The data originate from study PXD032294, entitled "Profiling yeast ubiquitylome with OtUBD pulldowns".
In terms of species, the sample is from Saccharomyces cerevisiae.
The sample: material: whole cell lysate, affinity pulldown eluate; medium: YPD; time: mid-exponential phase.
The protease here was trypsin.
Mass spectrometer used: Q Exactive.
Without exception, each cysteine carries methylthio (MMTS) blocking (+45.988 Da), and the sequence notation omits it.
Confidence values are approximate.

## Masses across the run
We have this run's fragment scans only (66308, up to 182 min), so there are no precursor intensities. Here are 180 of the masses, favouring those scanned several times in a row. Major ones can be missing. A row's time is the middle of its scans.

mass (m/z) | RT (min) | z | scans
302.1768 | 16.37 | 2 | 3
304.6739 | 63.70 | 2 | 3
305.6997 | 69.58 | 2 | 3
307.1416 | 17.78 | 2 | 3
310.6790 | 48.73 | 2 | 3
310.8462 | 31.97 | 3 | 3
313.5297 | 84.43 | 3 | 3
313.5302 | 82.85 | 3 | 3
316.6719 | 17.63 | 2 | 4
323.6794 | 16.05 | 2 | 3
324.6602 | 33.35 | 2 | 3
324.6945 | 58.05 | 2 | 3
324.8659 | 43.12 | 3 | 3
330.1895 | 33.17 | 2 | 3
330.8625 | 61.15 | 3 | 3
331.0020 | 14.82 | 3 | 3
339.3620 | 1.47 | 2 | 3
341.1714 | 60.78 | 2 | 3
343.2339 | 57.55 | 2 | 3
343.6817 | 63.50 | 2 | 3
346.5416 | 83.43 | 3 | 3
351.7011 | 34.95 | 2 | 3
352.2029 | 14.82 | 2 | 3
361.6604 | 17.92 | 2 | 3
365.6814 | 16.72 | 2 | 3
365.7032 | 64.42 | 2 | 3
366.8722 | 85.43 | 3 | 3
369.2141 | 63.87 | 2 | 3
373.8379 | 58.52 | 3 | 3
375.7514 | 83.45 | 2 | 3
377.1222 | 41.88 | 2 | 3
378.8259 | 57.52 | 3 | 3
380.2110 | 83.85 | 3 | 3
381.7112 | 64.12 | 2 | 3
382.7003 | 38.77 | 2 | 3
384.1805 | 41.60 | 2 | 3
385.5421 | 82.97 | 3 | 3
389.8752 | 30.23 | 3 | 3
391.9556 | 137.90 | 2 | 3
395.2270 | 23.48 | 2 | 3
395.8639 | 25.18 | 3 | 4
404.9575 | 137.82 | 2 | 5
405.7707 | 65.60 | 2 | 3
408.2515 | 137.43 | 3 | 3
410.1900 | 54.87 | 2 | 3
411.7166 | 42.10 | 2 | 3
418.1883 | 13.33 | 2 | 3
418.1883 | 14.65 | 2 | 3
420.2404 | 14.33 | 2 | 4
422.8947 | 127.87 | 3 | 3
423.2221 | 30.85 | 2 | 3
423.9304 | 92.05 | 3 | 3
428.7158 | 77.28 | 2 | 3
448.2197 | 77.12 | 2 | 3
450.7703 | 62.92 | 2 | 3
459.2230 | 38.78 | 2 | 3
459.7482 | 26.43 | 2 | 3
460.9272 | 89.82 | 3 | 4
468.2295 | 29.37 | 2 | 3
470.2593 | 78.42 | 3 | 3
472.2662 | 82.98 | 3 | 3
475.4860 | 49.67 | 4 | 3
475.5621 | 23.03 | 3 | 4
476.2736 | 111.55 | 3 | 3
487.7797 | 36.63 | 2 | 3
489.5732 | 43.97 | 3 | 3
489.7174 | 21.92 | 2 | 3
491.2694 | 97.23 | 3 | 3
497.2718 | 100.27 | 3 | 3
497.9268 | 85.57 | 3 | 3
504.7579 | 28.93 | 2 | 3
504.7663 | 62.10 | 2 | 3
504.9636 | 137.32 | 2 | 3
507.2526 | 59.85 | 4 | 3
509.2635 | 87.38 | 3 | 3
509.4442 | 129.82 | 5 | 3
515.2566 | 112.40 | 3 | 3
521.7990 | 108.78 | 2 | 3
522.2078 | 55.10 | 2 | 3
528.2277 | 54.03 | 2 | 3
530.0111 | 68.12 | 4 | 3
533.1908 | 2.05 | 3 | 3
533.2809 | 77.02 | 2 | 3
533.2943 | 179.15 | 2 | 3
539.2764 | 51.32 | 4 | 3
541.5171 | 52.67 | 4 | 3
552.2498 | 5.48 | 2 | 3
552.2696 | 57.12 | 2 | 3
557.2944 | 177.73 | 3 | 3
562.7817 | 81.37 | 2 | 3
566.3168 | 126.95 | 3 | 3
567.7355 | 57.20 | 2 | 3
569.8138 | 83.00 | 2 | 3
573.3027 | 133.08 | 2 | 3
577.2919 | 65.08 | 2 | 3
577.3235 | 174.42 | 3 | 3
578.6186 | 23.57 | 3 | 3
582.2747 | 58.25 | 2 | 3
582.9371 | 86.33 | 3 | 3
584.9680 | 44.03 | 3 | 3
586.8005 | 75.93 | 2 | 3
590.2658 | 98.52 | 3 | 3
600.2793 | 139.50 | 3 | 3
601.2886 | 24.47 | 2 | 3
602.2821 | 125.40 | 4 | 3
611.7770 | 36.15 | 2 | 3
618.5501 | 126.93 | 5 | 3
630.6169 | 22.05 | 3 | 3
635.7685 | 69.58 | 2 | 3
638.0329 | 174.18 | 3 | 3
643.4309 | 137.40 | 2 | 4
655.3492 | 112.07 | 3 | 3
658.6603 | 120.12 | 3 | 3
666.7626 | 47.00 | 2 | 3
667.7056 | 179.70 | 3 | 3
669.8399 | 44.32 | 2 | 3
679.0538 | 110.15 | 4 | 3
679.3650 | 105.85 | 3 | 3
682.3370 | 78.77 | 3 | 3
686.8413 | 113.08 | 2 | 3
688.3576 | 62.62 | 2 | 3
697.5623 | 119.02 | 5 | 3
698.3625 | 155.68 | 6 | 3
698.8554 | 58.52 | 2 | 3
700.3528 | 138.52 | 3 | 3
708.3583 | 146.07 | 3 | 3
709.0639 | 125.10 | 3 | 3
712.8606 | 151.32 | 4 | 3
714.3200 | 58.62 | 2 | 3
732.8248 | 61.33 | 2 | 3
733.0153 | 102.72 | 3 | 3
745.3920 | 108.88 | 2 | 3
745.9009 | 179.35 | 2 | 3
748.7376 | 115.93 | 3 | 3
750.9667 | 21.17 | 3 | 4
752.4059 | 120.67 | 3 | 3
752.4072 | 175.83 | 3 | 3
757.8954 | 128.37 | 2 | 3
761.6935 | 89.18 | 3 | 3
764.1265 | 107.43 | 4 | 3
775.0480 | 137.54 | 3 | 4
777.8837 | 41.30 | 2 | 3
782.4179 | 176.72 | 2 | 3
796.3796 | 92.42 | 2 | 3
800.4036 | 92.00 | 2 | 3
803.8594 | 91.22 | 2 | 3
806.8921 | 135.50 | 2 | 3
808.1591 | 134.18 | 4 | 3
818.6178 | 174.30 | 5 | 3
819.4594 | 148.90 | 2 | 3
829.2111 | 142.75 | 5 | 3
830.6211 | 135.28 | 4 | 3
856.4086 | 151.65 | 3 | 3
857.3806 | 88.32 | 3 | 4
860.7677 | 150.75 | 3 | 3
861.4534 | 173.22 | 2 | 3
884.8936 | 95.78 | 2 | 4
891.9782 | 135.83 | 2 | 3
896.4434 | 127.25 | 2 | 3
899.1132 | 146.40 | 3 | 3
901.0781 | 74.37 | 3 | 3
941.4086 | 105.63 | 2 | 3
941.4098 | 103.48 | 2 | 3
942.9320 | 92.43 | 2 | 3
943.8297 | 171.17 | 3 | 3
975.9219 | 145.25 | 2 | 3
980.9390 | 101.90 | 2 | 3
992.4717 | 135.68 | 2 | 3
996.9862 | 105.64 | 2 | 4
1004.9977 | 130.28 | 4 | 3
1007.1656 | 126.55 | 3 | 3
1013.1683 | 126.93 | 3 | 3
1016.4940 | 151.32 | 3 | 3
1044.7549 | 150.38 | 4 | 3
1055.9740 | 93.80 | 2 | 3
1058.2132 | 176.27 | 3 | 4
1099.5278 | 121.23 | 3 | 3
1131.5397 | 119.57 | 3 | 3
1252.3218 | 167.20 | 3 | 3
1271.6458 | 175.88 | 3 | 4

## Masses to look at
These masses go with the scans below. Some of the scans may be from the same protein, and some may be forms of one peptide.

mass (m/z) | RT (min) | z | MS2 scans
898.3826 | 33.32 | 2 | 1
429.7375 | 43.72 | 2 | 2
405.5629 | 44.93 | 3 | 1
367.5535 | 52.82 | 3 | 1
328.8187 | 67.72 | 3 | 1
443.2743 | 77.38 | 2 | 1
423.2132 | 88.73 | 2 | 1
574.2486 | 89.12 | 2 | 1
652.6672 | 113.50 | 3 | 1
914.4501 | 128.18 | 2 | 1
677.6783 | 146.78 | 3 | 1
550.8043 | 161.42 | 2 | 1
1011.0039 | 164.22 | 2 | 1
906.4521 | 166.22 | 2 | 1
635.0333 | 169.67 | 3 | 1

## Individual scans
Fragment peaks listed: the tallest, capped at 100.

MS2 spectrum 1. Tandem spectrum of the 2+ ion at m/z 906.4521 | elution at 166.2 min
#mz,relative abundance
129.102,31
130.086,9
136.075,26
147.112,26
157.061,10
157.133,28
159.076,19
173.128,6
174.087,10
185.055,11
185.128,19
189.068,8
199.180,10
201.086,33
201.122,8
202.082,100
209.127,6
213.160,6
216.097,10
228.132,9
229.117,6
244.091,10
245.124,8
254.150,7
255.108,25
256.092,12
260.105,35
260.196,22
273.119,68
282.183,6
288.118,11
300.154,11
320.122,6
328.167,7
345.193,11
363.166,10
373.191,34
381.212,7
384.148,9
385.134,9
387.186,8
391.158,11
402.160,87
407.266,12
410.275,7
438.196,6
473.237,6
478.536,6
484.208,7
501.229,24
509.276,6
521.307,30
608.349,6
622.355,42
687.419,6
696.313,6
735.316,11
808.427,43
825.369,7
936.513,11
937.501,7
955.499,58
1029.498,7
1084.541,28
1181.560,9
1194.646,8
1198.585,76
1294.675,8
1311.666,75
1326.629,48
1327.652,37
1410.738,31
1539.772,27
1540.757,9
Candidate peptides:
1. NSAEVLNEFWTNFLK (near certain)
From: E3 ubiquitin-protein ligase listerin (RKR1, Q04781)
Fragment matches:
- 129.10: y1-H2O
- 130.09: y1-NH3
- 147.11: y1
- 159.08: int. SA
- 174.09: a2
- 185.06: b2-NH3
- 201.09: int. AE
- 201.12: int. EV-CO
- 202.08: b2
- 213.16: int. VL
- 216.10: int. TN
- 228.13: int. LN
- 229.12: int. EV
- 244.09: int. NE
- 245.12: a3
- 255.11: b3-H2O
- 256.09: b3-NH3
- 260.20: y2
- 273.12: b3
- 288.12: int. SAE
- 300.15: int. AEV
- 363.17: int. TNF
- 384.15: b4-H2O
- 385.13: b4-NH3
- 387.19: int. SAEV
- 391.16: int. NEF
- 402.16: b4
- 407.27: y3
- 473.24: a5
- 501.23: b5
- 521.31: y4
- 622.36: y5
- 808.43: y6
- 955.50: y7
- 1084.54: y8
- 1181.56: y9-NH3
- 1198.59: y9
- 1311.67: y10
- 1410.74: y11
- 1539.77: y12

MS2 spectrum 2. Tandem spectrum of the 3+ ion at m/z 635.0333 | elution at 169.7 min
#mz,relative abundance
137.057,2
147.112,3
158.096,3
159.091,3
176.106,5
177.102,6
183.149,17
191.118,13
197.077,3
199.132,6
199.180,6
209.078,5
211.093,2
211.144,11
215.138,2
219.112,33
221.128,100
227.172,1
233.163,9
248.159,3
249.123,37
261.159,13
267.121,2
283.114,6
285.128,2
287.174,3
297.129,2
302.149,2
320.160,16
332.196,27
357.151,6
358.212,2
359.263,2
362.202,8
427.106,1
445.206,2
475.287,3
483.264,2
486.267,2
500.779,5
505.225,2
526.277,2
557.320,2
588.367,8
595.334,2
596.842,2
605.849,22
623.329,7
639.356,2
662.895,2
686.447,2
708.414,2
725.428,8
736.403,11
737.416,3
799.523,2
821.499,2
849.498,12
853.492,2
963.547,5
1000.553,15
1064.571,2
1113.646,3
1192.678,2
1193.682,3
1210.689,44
Candidate peptides:
1. TFAFLIPIFQHLINTK (near certain)
From: ATP-dependent RNA helicase MSS116, mitochondrial (MSS116, P15424)
Fragment matches:
- 147.11: y1
- 183.15: int. IP-CO
- 191.12: int. FA-CO
- 199.18: int. LI-CO
- 211.14: int. IP
- 219.11: int. FA
- 221.13: a2
- 227.17: int. LI
- 233.16: int. FL-CO
- 248.16: y2
- 249.12: b2
- 261.16: int. FL
- 302.15: b3-H2O
- 320.16: b3
- 332.20: int. AFL
- 358.21: int. PIF
- 362.20: y3
- 475.29: y4
- 486.27: int. PIFQ
- 500.78: y8++
- 526.28: int. IFQH
- 557.32: y9++
- 588.37: y5
- 596.84: y10-H2O++
- 605.85: y10++
- 623.33: int. PIFQH
- 725.43: y6
- 853.49: y7
- 1000.55: y8
- 1113.65: y9
- 1192.68: y10-H2O
- 1210.69: y10

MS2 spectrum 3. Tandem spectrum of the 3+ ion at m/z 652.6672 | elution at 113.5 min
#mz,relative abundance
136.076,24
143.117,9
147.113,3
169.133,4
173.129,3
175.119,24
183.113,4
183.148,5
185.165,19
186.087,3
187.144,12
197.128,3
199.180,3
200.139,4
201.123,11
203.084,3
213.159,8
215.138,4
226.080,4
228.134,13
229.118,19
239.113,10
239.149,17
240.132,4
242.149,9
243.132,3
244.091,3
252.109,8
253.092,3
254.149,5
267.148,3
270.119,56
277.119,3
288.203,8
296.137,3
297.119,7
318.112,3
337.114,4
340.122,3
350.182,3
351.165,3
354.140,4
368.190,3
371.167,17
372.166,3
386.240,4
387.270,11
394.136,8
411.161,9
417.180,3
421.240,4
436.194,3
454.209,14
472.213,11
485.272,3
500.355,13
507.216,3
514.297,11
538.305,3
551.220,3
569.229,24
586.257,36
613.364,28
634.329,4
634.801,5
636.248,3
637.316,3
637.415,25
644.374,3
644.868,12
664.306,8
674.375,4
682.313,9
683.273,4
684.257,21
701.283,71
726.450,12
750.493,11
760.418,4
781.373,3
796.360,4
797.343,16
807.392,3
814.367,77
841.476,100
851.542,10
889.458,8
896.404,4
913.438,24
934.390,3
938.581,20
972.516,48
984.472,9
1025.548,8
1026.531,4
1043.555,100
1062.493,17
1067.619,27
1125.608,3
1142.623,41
Candidate peptides:
1. KGTVQVLDMAVIDNTTHN (near certain)
From: Ribosome maturation protein SDO1 (SDO1, Q07953)
Fragment matches:
- 173.13: int. TV-CO
- 183.11: int. TV-H2O
- 185.17: int. VL-CO
- 186.09: y3++
- 200.14: int. VQ-CO
- 201.12: int. TV
- 203.08: int. MA
- 213.16: int. VL
- 228.13: int. VQ
- 229.12: int. LD
- 239.11: int. TH
- 252.11: y2-H2O
- 253.09: y2-NH3
- 270.12: y2
- 318.11: int. DMA
- 354.14: y3-NH3
- 371.17: y3
- 386.24: b4
- 417.18: int. DMAV
- 421.24: b8++
- 472.21: y4
- 514.30: b5
- 569.23: y5-NH3
- 586.26: y5
- 613.36: b6
- 683.27: y6-H2O
- 684.26: y6-NH3
- 701.28: y6
- 726.45: b7
- 796.36: y7-H2O
- 797.34: y7-NH3
- 814.37: y7
- 841.48: b8
- 896.40: y8-NH3
- 913.44: y8
- 972.52: b9
- 984.47: y9
- 1025.55: b10-H2O
- 1026.53: b10-NH3
- 1043.56: b10
- 1142.62: b11

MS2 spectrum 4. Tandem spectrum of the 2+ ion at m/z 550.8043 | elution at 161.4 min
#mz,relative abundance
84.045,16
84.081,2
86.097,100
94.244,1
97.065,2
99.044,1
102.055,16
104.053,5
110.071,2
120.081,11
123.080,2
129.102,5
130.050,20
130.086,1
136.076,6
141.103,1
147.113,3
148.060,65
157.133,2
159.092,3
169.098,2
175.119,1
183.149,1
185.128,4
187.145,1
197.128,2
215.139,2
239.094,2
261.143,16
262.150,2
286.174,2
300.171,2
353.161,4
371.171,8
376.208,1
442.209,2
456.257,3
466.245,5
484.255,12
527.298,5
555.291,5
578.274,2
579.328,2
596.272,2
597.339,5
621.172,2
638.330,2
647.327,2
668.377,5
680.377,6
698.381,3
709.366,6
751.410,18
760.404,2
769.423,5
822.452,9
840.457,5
Candidate peptides:
1. APSWLLTALE (near certain)
From: Putative tyrosine-protein phosphatase OCA1 (OCA1, P50946)
Fragment matches:
- 84.05: imm(E-H2O)
- 86.10: imm(L/I)
- 102.06: imm(E)
- 130.05: y1-H2O
- 141.10: a2
- 148.06: y1
- 157.13: int. AL-CO
- 159.09: imm(W)
- 169.10: b2
- 185.13: int. AL
- 187.15: int. LT-CO
- 197.13: int. LT-H2O
- 215.14: int. LT
- 261.14: y2
- 286.17: int. LTA
- 300.17: int. WL
- 353.16: int. PSW-H2O
- 371.17: int. PSW
- 442.21: b4
- 484.26: int. PSWL
- 527.30: a5
- 555.29: b5
- 597.34: int. PSWLL
- 668.38: b6
- 698.38: int. PSWLLT
- 751.41: b7-H2O
- 769.42: b7
- 822.45: b8-H2O
- 840.46: b8

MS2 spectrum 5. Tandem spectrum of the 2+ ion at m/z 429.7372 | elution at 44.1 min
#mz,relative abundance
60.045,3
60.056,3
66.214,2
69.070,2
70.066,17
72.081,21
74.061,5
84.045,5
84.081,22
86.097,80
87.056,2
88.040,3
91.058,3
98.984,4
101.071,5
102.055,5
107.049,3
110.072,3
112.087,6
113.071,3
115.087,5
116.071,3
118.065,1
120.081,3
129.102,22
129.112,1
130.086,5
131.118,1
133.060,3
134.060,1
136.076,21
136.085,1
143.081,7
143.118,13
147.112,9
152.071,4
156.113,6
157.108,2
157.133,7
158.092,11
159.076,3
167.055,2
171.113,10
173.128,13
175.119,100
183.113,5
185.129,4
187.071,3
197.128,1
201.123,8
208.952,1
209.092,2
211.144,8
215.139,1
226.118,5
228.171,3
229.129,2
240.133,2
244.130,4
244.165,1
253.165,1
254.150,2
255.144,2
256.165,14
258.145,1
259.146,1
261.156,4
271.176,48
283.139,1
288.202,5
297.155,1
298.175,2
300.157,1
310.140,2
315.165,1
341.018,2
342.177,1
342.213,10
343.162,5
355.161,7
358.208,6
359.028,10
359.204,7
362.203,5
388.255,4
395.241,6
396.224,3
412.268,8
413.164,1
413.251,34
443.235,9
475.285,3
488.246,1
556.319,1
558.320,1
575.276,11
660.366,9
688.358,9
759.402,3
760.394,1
Candidate peptides:
1. VAISEPSR (near certain)
From: Ribosome maturation protein SDO1 (SDO1, Q07953)
Fragment matches:
- 60.05: imm(S)
- 70.07: imm(P)
- 72.08: imm(V)
- 84.05: imm(E-H2O)
- 86.10: imm(L/I)
- 102.06: imm(E)
- 112.09: imm(R-NH3)
- 129.11: imm(R)
- 143.12: a2
- 157.11: y1-H2O
- 158.09: y1-NH3
- 171.11: b2
- 175.12: y1
- 342.18: y3-NH3
- 359.20: y3
- 488.25: y4
- 575.28: y5
- 688.36: y6
- 759.40: y7

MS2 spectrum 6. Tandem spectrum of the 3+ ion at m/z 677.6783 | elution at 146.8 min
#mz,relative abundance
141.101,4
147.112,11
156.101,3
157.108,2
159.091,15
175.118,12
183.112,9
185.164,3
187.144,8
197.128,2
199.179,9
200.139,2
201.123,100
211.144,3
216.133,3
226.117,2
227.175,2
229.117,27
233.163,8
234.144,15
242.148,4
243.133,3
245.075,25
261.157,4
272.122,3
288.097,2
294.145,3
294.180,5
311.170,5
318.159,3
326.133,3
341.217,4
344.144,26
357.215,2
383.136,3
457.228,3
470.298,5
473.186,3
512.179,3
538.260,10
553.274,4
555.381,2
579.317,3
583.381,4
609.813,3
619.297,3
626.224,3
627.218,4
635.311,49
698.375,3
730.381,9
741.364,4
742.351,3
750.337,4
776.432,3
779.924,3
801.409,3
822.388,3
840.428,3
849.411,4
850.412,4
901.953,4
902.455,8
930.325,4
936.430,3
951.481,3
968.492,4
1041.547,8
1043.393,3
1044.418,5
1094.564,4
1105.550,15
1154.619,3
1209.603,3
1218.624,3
Candidate peptides:
1. DLDEVLQIHQVFM(ox)NVSK (near certain)
From: Ribosome maturation protein SDO1 (SDO1, Q07953)
Fragment matches:
- 147.11: y1
- 201.12: a2
- 216.13: y2-H2O
- 229.12: b2
- 234.14: y2
- 242.15: int. LQ
- 245.08: int. DE
- 326.13: b3-H2O
- 341.22: int. VLQ
- 344.14: b3
- 457.23: int. LDEV
- 473.19: b4
- 553.27: y9++
- 609.81: y10++
- 730.38: y12++
- 741.36: y6
- 776.43: y7-CH4SO
- 779.92: y13++
- 840.43: y7
- 901.95: y15++
- 968.49: y8
- 1041.55: y9-CH4SO
- 1105.55: y9
- 1218.62: y10

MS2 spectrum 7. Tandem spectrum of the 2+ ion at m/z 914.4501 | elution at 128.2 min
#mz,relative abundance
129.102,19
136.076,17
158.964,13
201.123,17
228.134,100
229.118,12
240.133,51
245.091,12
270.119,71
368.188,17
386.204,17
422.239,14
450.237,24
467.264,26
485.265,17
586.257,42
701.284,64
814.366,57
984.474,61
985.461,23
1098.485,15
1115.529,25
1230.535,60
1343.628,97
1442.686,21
Against scan 3, the neutral mass is about 128.09 Da lighter. Recurring here: that scan's y2, y5, y6, y7 and y9. Moved by the same mass: that scan's b5 to 386.20 (b4 here), b6 to 485.27 (b5 here).
Candidate peptides:
1. GTVQVLDMAVIDNTTHN (near certain)
From: Ribosome maturation protein SDO1 (SDO1, Q07953)
Fragment matches:
- 201.12: int. TV
- 228.13: int. VQ
- 229.12: int. LD
- 240.13: b3-H2O
- 270.12: y2
- 368.19: b4-H2O
- 386.20: b4
- 467.26: b5-H2O
- 485.27: b5
- 586.26: y5
- 701.28: y6
- 814.37: y7
- 984.47: y9
- 1098.49: y10-NH3
- 1115.53: y10
- 1230.54: y11
- 1343.63: y12
- 1442.69: y13

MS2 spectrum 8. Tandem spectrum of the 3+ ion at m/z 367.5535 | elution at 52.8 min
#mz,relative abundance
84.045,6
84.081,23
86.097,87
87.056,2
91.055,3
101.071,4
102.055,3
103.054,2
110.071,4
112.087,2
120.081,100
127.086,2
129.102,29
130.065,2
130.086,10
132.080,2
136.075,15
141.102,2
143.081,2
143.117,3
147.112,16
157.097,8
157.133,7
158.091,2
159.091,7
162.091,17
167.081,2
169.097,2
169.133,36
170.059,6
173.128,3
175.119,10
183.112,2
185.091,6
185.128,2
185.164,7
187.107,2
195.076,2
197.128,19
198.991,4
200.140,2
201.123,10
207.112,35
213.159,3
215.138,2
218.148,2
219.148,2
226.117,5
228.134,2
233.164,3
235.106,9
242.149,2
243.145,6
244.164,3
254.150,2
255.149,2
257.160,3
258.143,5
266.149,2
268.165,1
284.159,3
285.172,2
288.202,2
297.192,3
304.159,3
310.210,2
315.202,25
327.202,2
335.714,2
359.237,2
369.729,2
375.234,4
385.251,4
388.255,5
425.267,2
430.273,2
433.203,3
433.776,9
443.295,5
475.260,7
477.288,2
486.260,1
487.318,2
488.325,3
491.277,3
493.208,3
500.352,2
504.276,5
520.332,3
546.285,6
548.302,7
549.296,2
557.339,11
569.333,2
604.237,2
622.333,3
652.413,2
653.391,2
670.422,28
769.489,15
Candidate peptides:
1. FSPVINKPAK (near certain)
From: Ribosome maturation protein SDO1 (SDO1, Q07953)
Fragment matches:
- 84.08: imm(K-NH3)
- 86.10: imm(L/I)
- 87.06: imm(N)
- 120.08: imm(F)
- 129.10: y1-H2O
- 130.09: y1-NH3
- 141.10: int. PA-CO
- 147.11: y1
- 157.10: int. SP-CO
- 167.08: int. SP-H2O
- 169.10: int. PA
- 169.13: int. PV-CO
- 185.09: int. SP
- 185.16: int. VI-CO
- 197.13: int. PV
- 200.14: y2-H2O
- 201.12: y2-NH3
- 207.11: a2
- 213.16: int. VI
- 218.15: y2
- 228.13: int. IN
- 235.11: b2
- 243.15: int. NK
- 266.15: int. SPV-H2O
- 284.16: int. SPV
- 297.19: y3-H2O
- 310.21: int. PVI
- 315.20: y3
- 327.20: y6-NH3++
- 335.71: y6++
- 385.25: y7++
- 433.78: y8++
- 443.30: y4
- 477.29: y9++
- 557.34: y5
- 653.39: y6-NH3
- 670.42: y6
- 769.49: y7

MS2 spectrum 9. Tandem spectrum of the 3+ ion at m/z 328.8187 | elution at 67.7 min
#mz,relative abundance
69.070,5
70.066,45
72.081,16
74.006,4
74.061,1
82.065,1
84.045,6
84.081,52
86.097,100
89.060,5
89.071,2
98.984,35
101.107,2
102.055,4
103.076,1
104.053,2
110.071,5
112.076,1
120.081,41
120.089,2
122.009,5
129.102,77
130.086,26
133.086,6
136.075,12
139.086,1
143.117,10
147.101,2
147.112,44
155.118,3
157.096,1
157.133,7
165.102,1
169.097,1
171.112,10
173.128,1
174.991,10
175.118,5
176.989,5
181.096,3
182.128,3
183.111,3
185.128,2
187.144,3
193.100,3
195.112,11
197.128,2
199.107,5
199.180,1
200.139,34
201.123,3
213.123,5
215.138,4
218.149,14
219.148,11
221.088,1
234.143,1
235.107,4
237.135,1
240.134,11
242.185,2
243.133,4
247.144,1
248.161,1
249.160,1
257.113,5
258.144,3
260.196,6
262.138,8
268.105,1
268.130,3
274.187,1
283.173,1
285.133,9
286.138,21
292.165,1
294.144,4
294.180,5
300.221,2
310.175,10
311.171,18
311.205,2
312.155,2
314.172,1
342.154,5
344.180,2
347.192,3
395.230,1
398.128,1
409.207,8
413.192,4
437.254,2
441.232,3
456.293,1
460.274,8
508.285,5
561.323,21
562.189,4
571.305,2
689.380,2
Candidate peptides:
1. FHGACLYK (near certain)
From: E3 ubiquitin-protein ligase listerin (RKR1, Q04781)
Fragment matches:
- 74.06: y1++
- 84.08: imm(K-NH3)
- 86.10: imm(L/I)
- 101.11: imm(K)
- 110.07: imm(H)
- 120.08: imm(F)
- 129.10: y1-H2O
- 130.09: y1-NH3
- 136.08: imm(Y)
- 147.11: y1
- 285.13: b2
- 292.17: y2-H2O
- 310.18: y2
- 342.15: b3
- 413.19: b4
- 562.19: b5

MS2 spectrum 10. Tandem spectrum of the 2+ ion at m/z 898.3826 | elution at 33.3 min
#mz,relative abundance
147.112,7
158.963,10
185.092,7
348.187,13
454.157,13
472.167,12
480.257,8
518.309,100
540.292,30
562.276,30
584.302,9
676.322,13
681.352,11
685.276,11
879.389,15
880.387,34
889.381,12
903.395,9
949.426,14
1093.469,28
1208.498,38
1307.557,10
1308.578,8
Candidate peptides:
1. QTGSDVDGSASDNDVNSK (very likely)
From: E3 ubiquitin-protein ligase listerin (RKR1, Q04781)
Fragment matches:
- 147.11: y1
- 348.19: y3
- 472.17: b5-NH3
- 562.28: y5
- 676.32: y6
- 685.28: b7-H2O
- 889.38: precursor-H2O++
- 949.43: y9
- 1093.47: y11
- 1208.50: y12
- 1307.56: y13

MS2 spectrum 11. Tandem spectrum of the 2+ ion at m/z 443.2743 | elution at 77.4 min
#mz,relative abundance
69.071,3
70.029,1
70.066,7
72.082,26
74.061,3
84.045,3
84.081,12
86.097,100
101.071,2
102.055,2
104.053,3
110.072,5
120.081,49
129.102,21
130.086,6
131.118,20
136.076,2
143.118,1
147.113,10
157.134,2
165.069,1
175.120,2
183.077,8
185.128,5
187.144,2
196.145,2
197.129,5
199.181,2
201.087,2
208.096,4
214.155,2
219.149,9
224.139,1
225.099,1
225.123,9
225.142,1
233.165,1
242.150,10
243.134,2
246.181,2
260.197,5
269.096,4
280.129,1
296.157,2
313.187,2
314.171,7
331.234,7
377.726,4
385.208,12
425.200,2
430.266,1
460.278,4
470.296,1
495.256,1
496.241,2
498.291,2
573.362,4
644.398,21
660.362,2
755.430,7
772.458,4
Candidate peptides:
1. LQALEAIK (near certain)
From: Ribosome maturation protein SDO1 (SDO1, Q07953)
Fragment matches:
- 84.05: imm(E-H2O)
- 84.08: imm(K-NH3)
- 86.10: imm(L/I)
- 101.07: imm(Q)
- 102.06: imm(E)
- 129.10: y1-H2O
- 130.09: y1-NH3
- 147.11: y1
- 157.13: int. AL-CO
- 183.08: int. EA-H2O
- 185.13: int. AL
- 201.09: int. EA
- 214.16: a2
- 224.14: b2-H2O
- 225.12: b2-NH3
- 242.15: b2
- 243.13: int. LE
- 260.20: y2
- 313.19: b3
- 314.17: int. ALE
- 331.23: y3
- 377.73: y7-H2O++
- 385.21: int. ALEA
- 460.28: y4
- 573.36: y5
- 644.40: y6
- 755.43: y7-NH3
- 772.46: y7

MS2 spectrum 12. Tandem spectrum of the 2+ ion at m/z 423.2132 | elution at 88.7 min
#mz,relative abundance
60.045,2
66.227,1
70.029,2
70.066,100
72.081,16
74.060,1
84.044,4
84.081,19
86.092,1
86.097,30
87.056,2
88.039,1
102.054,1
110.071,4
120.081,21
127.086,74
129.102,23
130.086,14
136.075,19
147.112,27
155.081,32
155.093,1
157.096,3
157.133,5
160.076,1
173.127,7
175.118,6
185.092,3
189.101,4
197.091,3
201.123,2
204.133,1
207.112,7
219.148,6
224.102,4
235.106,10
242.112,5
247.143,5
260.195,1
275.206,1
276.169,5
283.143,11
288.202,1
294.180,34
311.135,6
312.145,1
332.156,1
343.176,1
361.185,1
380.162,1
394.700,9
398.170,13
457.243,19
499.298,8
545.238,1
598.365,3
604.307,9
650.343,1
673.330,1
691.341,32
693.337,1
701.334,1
Candidate peptides:
1. GPSFYFK (near certain)
From: Phosphate permease PHO89 (PHO89, P38361)
Fragment matches:
- 60.05: imm(S)
- 70.07: imm(P)
- 84.08: imm(K-NH3)
- 120.08: imm(F)
- 127.09: a2
- 129.10: y1-H2O
- 130.09: y1-NH3
- 136.08: imm(Y)
- 147.11: y1
- 155.08: b2
- 157.10: int. PS-CO
- 185.09: int. PS
- 207.11: int. SF-CO
- 224.10: b3-H2O
- 235.11: int. SF
- 242.11: b3
- 276.17: y2-H2O
- 283.14: int. FY-CO
- 294.18: y2
- 311.14: int. FY
- 332.16: int. PSF
- 394.70: y6++
- 398.17: int. SFY
- 457.24: y3
- 545.24: int. SFYF
- 604.31: y4
- 673.33: y5-H2O
- 691.34: y5

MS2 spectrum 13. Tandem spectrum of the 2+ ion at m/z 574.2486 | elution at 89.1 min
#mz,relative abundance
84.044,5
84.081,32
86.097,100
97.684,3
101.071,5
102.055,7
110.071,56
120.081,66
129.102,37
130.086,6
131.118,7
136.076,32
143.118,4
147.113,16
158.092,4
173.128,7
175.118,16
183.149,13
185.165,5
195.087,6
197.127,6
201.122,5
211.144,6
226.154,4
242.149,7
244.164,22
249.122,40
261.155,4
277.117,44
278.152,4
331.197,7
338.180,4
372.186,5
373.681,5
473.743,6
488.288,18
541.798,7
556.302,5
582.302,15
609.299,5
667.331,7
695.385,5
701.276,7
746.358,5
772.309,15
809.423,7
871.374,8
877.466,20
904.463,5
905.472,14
Candidate peptides:
1. FEVACYQNK (near certain)
From: Ribosome maturation protein SDO1 (SDO1, Q07953)
Fragment matches:
- 84.04: imm(E-H2O)
- 84.08: imm(K-NH3)
- 101.07: imm(Q)
- 102.06: imm(E)
- 120.08: imm(F)
- 129.10: y1-H2O
- 130.09: y1-NH3
- 136.08: imm(Y)
- 147.11: y1
- 249.12: a2
- 261.16: y2
- 277.12: b2
- 372.19: y3-NH3
- 701.28: y5
- 772.31: y6
- 871.37: y7

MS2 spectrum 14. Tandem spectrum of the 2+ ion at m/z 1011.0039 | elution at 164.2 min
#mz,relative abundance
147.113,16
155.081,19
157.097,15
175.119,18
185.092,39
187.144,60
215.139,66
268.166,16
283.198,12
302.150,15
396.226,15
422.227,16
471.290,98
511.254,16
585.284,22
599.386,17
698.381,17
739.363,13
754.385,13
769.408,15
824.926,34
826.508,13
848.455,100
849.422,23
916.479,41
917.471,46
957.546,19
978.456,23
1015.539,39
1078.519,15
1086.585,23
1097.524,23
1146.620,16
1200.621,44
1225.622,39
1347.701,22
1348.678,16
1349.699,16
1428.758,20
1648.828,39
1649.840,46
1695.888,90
Candidate peptides:
1. TSPSPGFFNAVFALYSSTK (near certain)
From: E3 ubiquitin-protein ligase listerin (RKR1, Q04781)
Fragment matches:
- 147.11: y1
- 302.15: int. PGF
- 422.23: y4
- 585.28: y5
- 698.38: y6
- 739.36: y13-NH3++
- 769.41: y7
- 824.93: y15++
- 916.48: y8
- 1015.54: y9
- 1086.59: y10
- 1200.62: y11
- 1347.70: y12
- 1648.83: y15
- 1649.84: y15 M+1

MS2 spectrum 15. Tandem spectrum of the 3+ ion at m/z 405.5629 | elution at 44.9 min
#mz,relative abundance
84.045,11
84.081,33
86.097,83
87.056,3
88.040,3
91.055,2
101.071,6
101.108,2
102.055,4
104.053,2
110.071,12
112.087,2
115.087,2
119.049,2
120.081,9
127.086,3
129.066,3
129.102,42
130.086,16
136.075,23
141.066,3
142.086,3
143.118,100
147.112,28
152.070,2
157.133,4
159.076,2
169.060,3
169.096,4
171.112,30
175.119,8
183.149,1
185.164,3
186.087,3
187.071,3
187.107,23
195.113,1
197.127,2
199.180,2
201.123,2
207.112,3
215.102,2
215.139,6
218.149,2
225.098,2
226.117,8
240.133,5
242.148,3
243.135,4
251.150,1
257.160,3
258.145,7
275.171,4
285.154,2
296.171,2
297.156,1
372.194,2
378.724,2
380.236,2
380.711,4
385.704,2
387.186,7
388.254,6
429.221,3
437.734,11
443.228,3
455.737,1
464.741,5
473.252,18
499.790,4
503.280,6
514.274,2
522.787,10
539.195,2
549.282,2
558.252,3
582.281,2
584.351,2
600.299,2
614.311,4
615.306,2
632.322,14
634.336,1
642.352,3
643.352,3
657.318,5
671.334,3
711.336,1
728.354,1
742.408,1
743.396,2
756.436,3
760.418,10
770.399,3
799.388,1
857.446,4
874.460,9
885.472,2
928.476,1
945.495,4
Candidate peptides:
1. GLVANKEDLQK (near certain)
From: Ribosome maturation protein SDO1 (SDO1, Q07953)
Fragment matches:
- 84.05: imm(E-H2O)
- 84.08: imm(K-NH3)
- 86.10: imm(L/I)
- 87.06: imm(N)
- 88.04: imm(D)
- 101.07: imm(Q)
- 101.11: imm(K)
- 102.06: imm(E)
- 129.10: y1-H2O
- 130.09: y1-NH3
- 143.12: a2
- 147.11: y1
- 171.11: b2
- 186.09: int. AN
- 242.15: int. LQ
- 257.16: y2-H2O
- 258.15: y2-NH3
- 275.17: y2
- 285.15: int. VAN
- 380.71: y6++
- 388.25: y3
- 429.22: y7-NH3++
- 437.73: y7++
- 464.74: y8-NH3++
- 473.25: y8++
- 503.28: y4
- 514.27: y9-NH3++
- 522.79: y9++
- 614.31: y5-H2O
- 632.32: y5
- 742.41: y6-H2O
- 743.40: y6-NH3
- 760.42: y6
- 874.46: y7
- 928.48: y8-NH3
- 945.50: y8

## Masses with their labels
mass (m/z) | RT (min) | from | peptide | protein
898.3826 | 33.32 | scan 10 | QTGSDVDGSASDNDVNSK | RKR1
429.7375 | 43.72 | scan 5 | VAISEPSR | SDO1
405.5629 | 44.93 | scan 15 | GLVANKEDLQK | SDO1
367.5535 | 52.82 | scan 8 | FSPVINKPAK | SDO1
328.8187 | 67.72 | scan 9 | FHGACLYK | RKR1
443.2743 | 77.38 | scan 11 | LQALEAIK | SDO1
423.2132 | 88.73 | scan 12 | GPSFYFK | PHO89
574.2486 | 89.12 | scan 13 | FEVACYQNK | SDO1
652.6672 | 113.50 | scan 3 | KGTVQVLDMAVIDNTTHN | SDO1
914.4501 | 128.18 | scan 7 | GTVQVLDMAVIDNTTHN | SDO1
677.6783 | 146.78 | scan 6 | DLDEVLQIHQVFM(ox)NVSK | SDO1
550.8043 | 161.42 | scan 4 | APSWLLTALE | OCA1
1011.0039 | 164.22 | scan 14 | TSPSPGFFNAVFALYSSTK | RKR1
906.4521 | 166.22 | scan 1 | NSAEVLNEFWTNFLK | RKR1
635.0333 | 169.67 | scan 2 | TFAFLIPIFQHLINTK | MSS116

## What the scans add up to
- Scans 1, 9, 10 and 14: 4 peptides of E3 ubiquitin-protein ligase listerin (RKR1, Q04781). These scans cover residues 348-366, 397-411, 1220-1237 and 1534-1541 of its 1562 residues.
- Scans 3, 5, 6, 7, 8, 11, 13 and 15: 8 peptides of Ribosome maturation protein SDO1 (SDO1, Q07953). These scans cover residues 27-35, 46-73, 142-159, 178-185 and 233-250 of its 250 residues.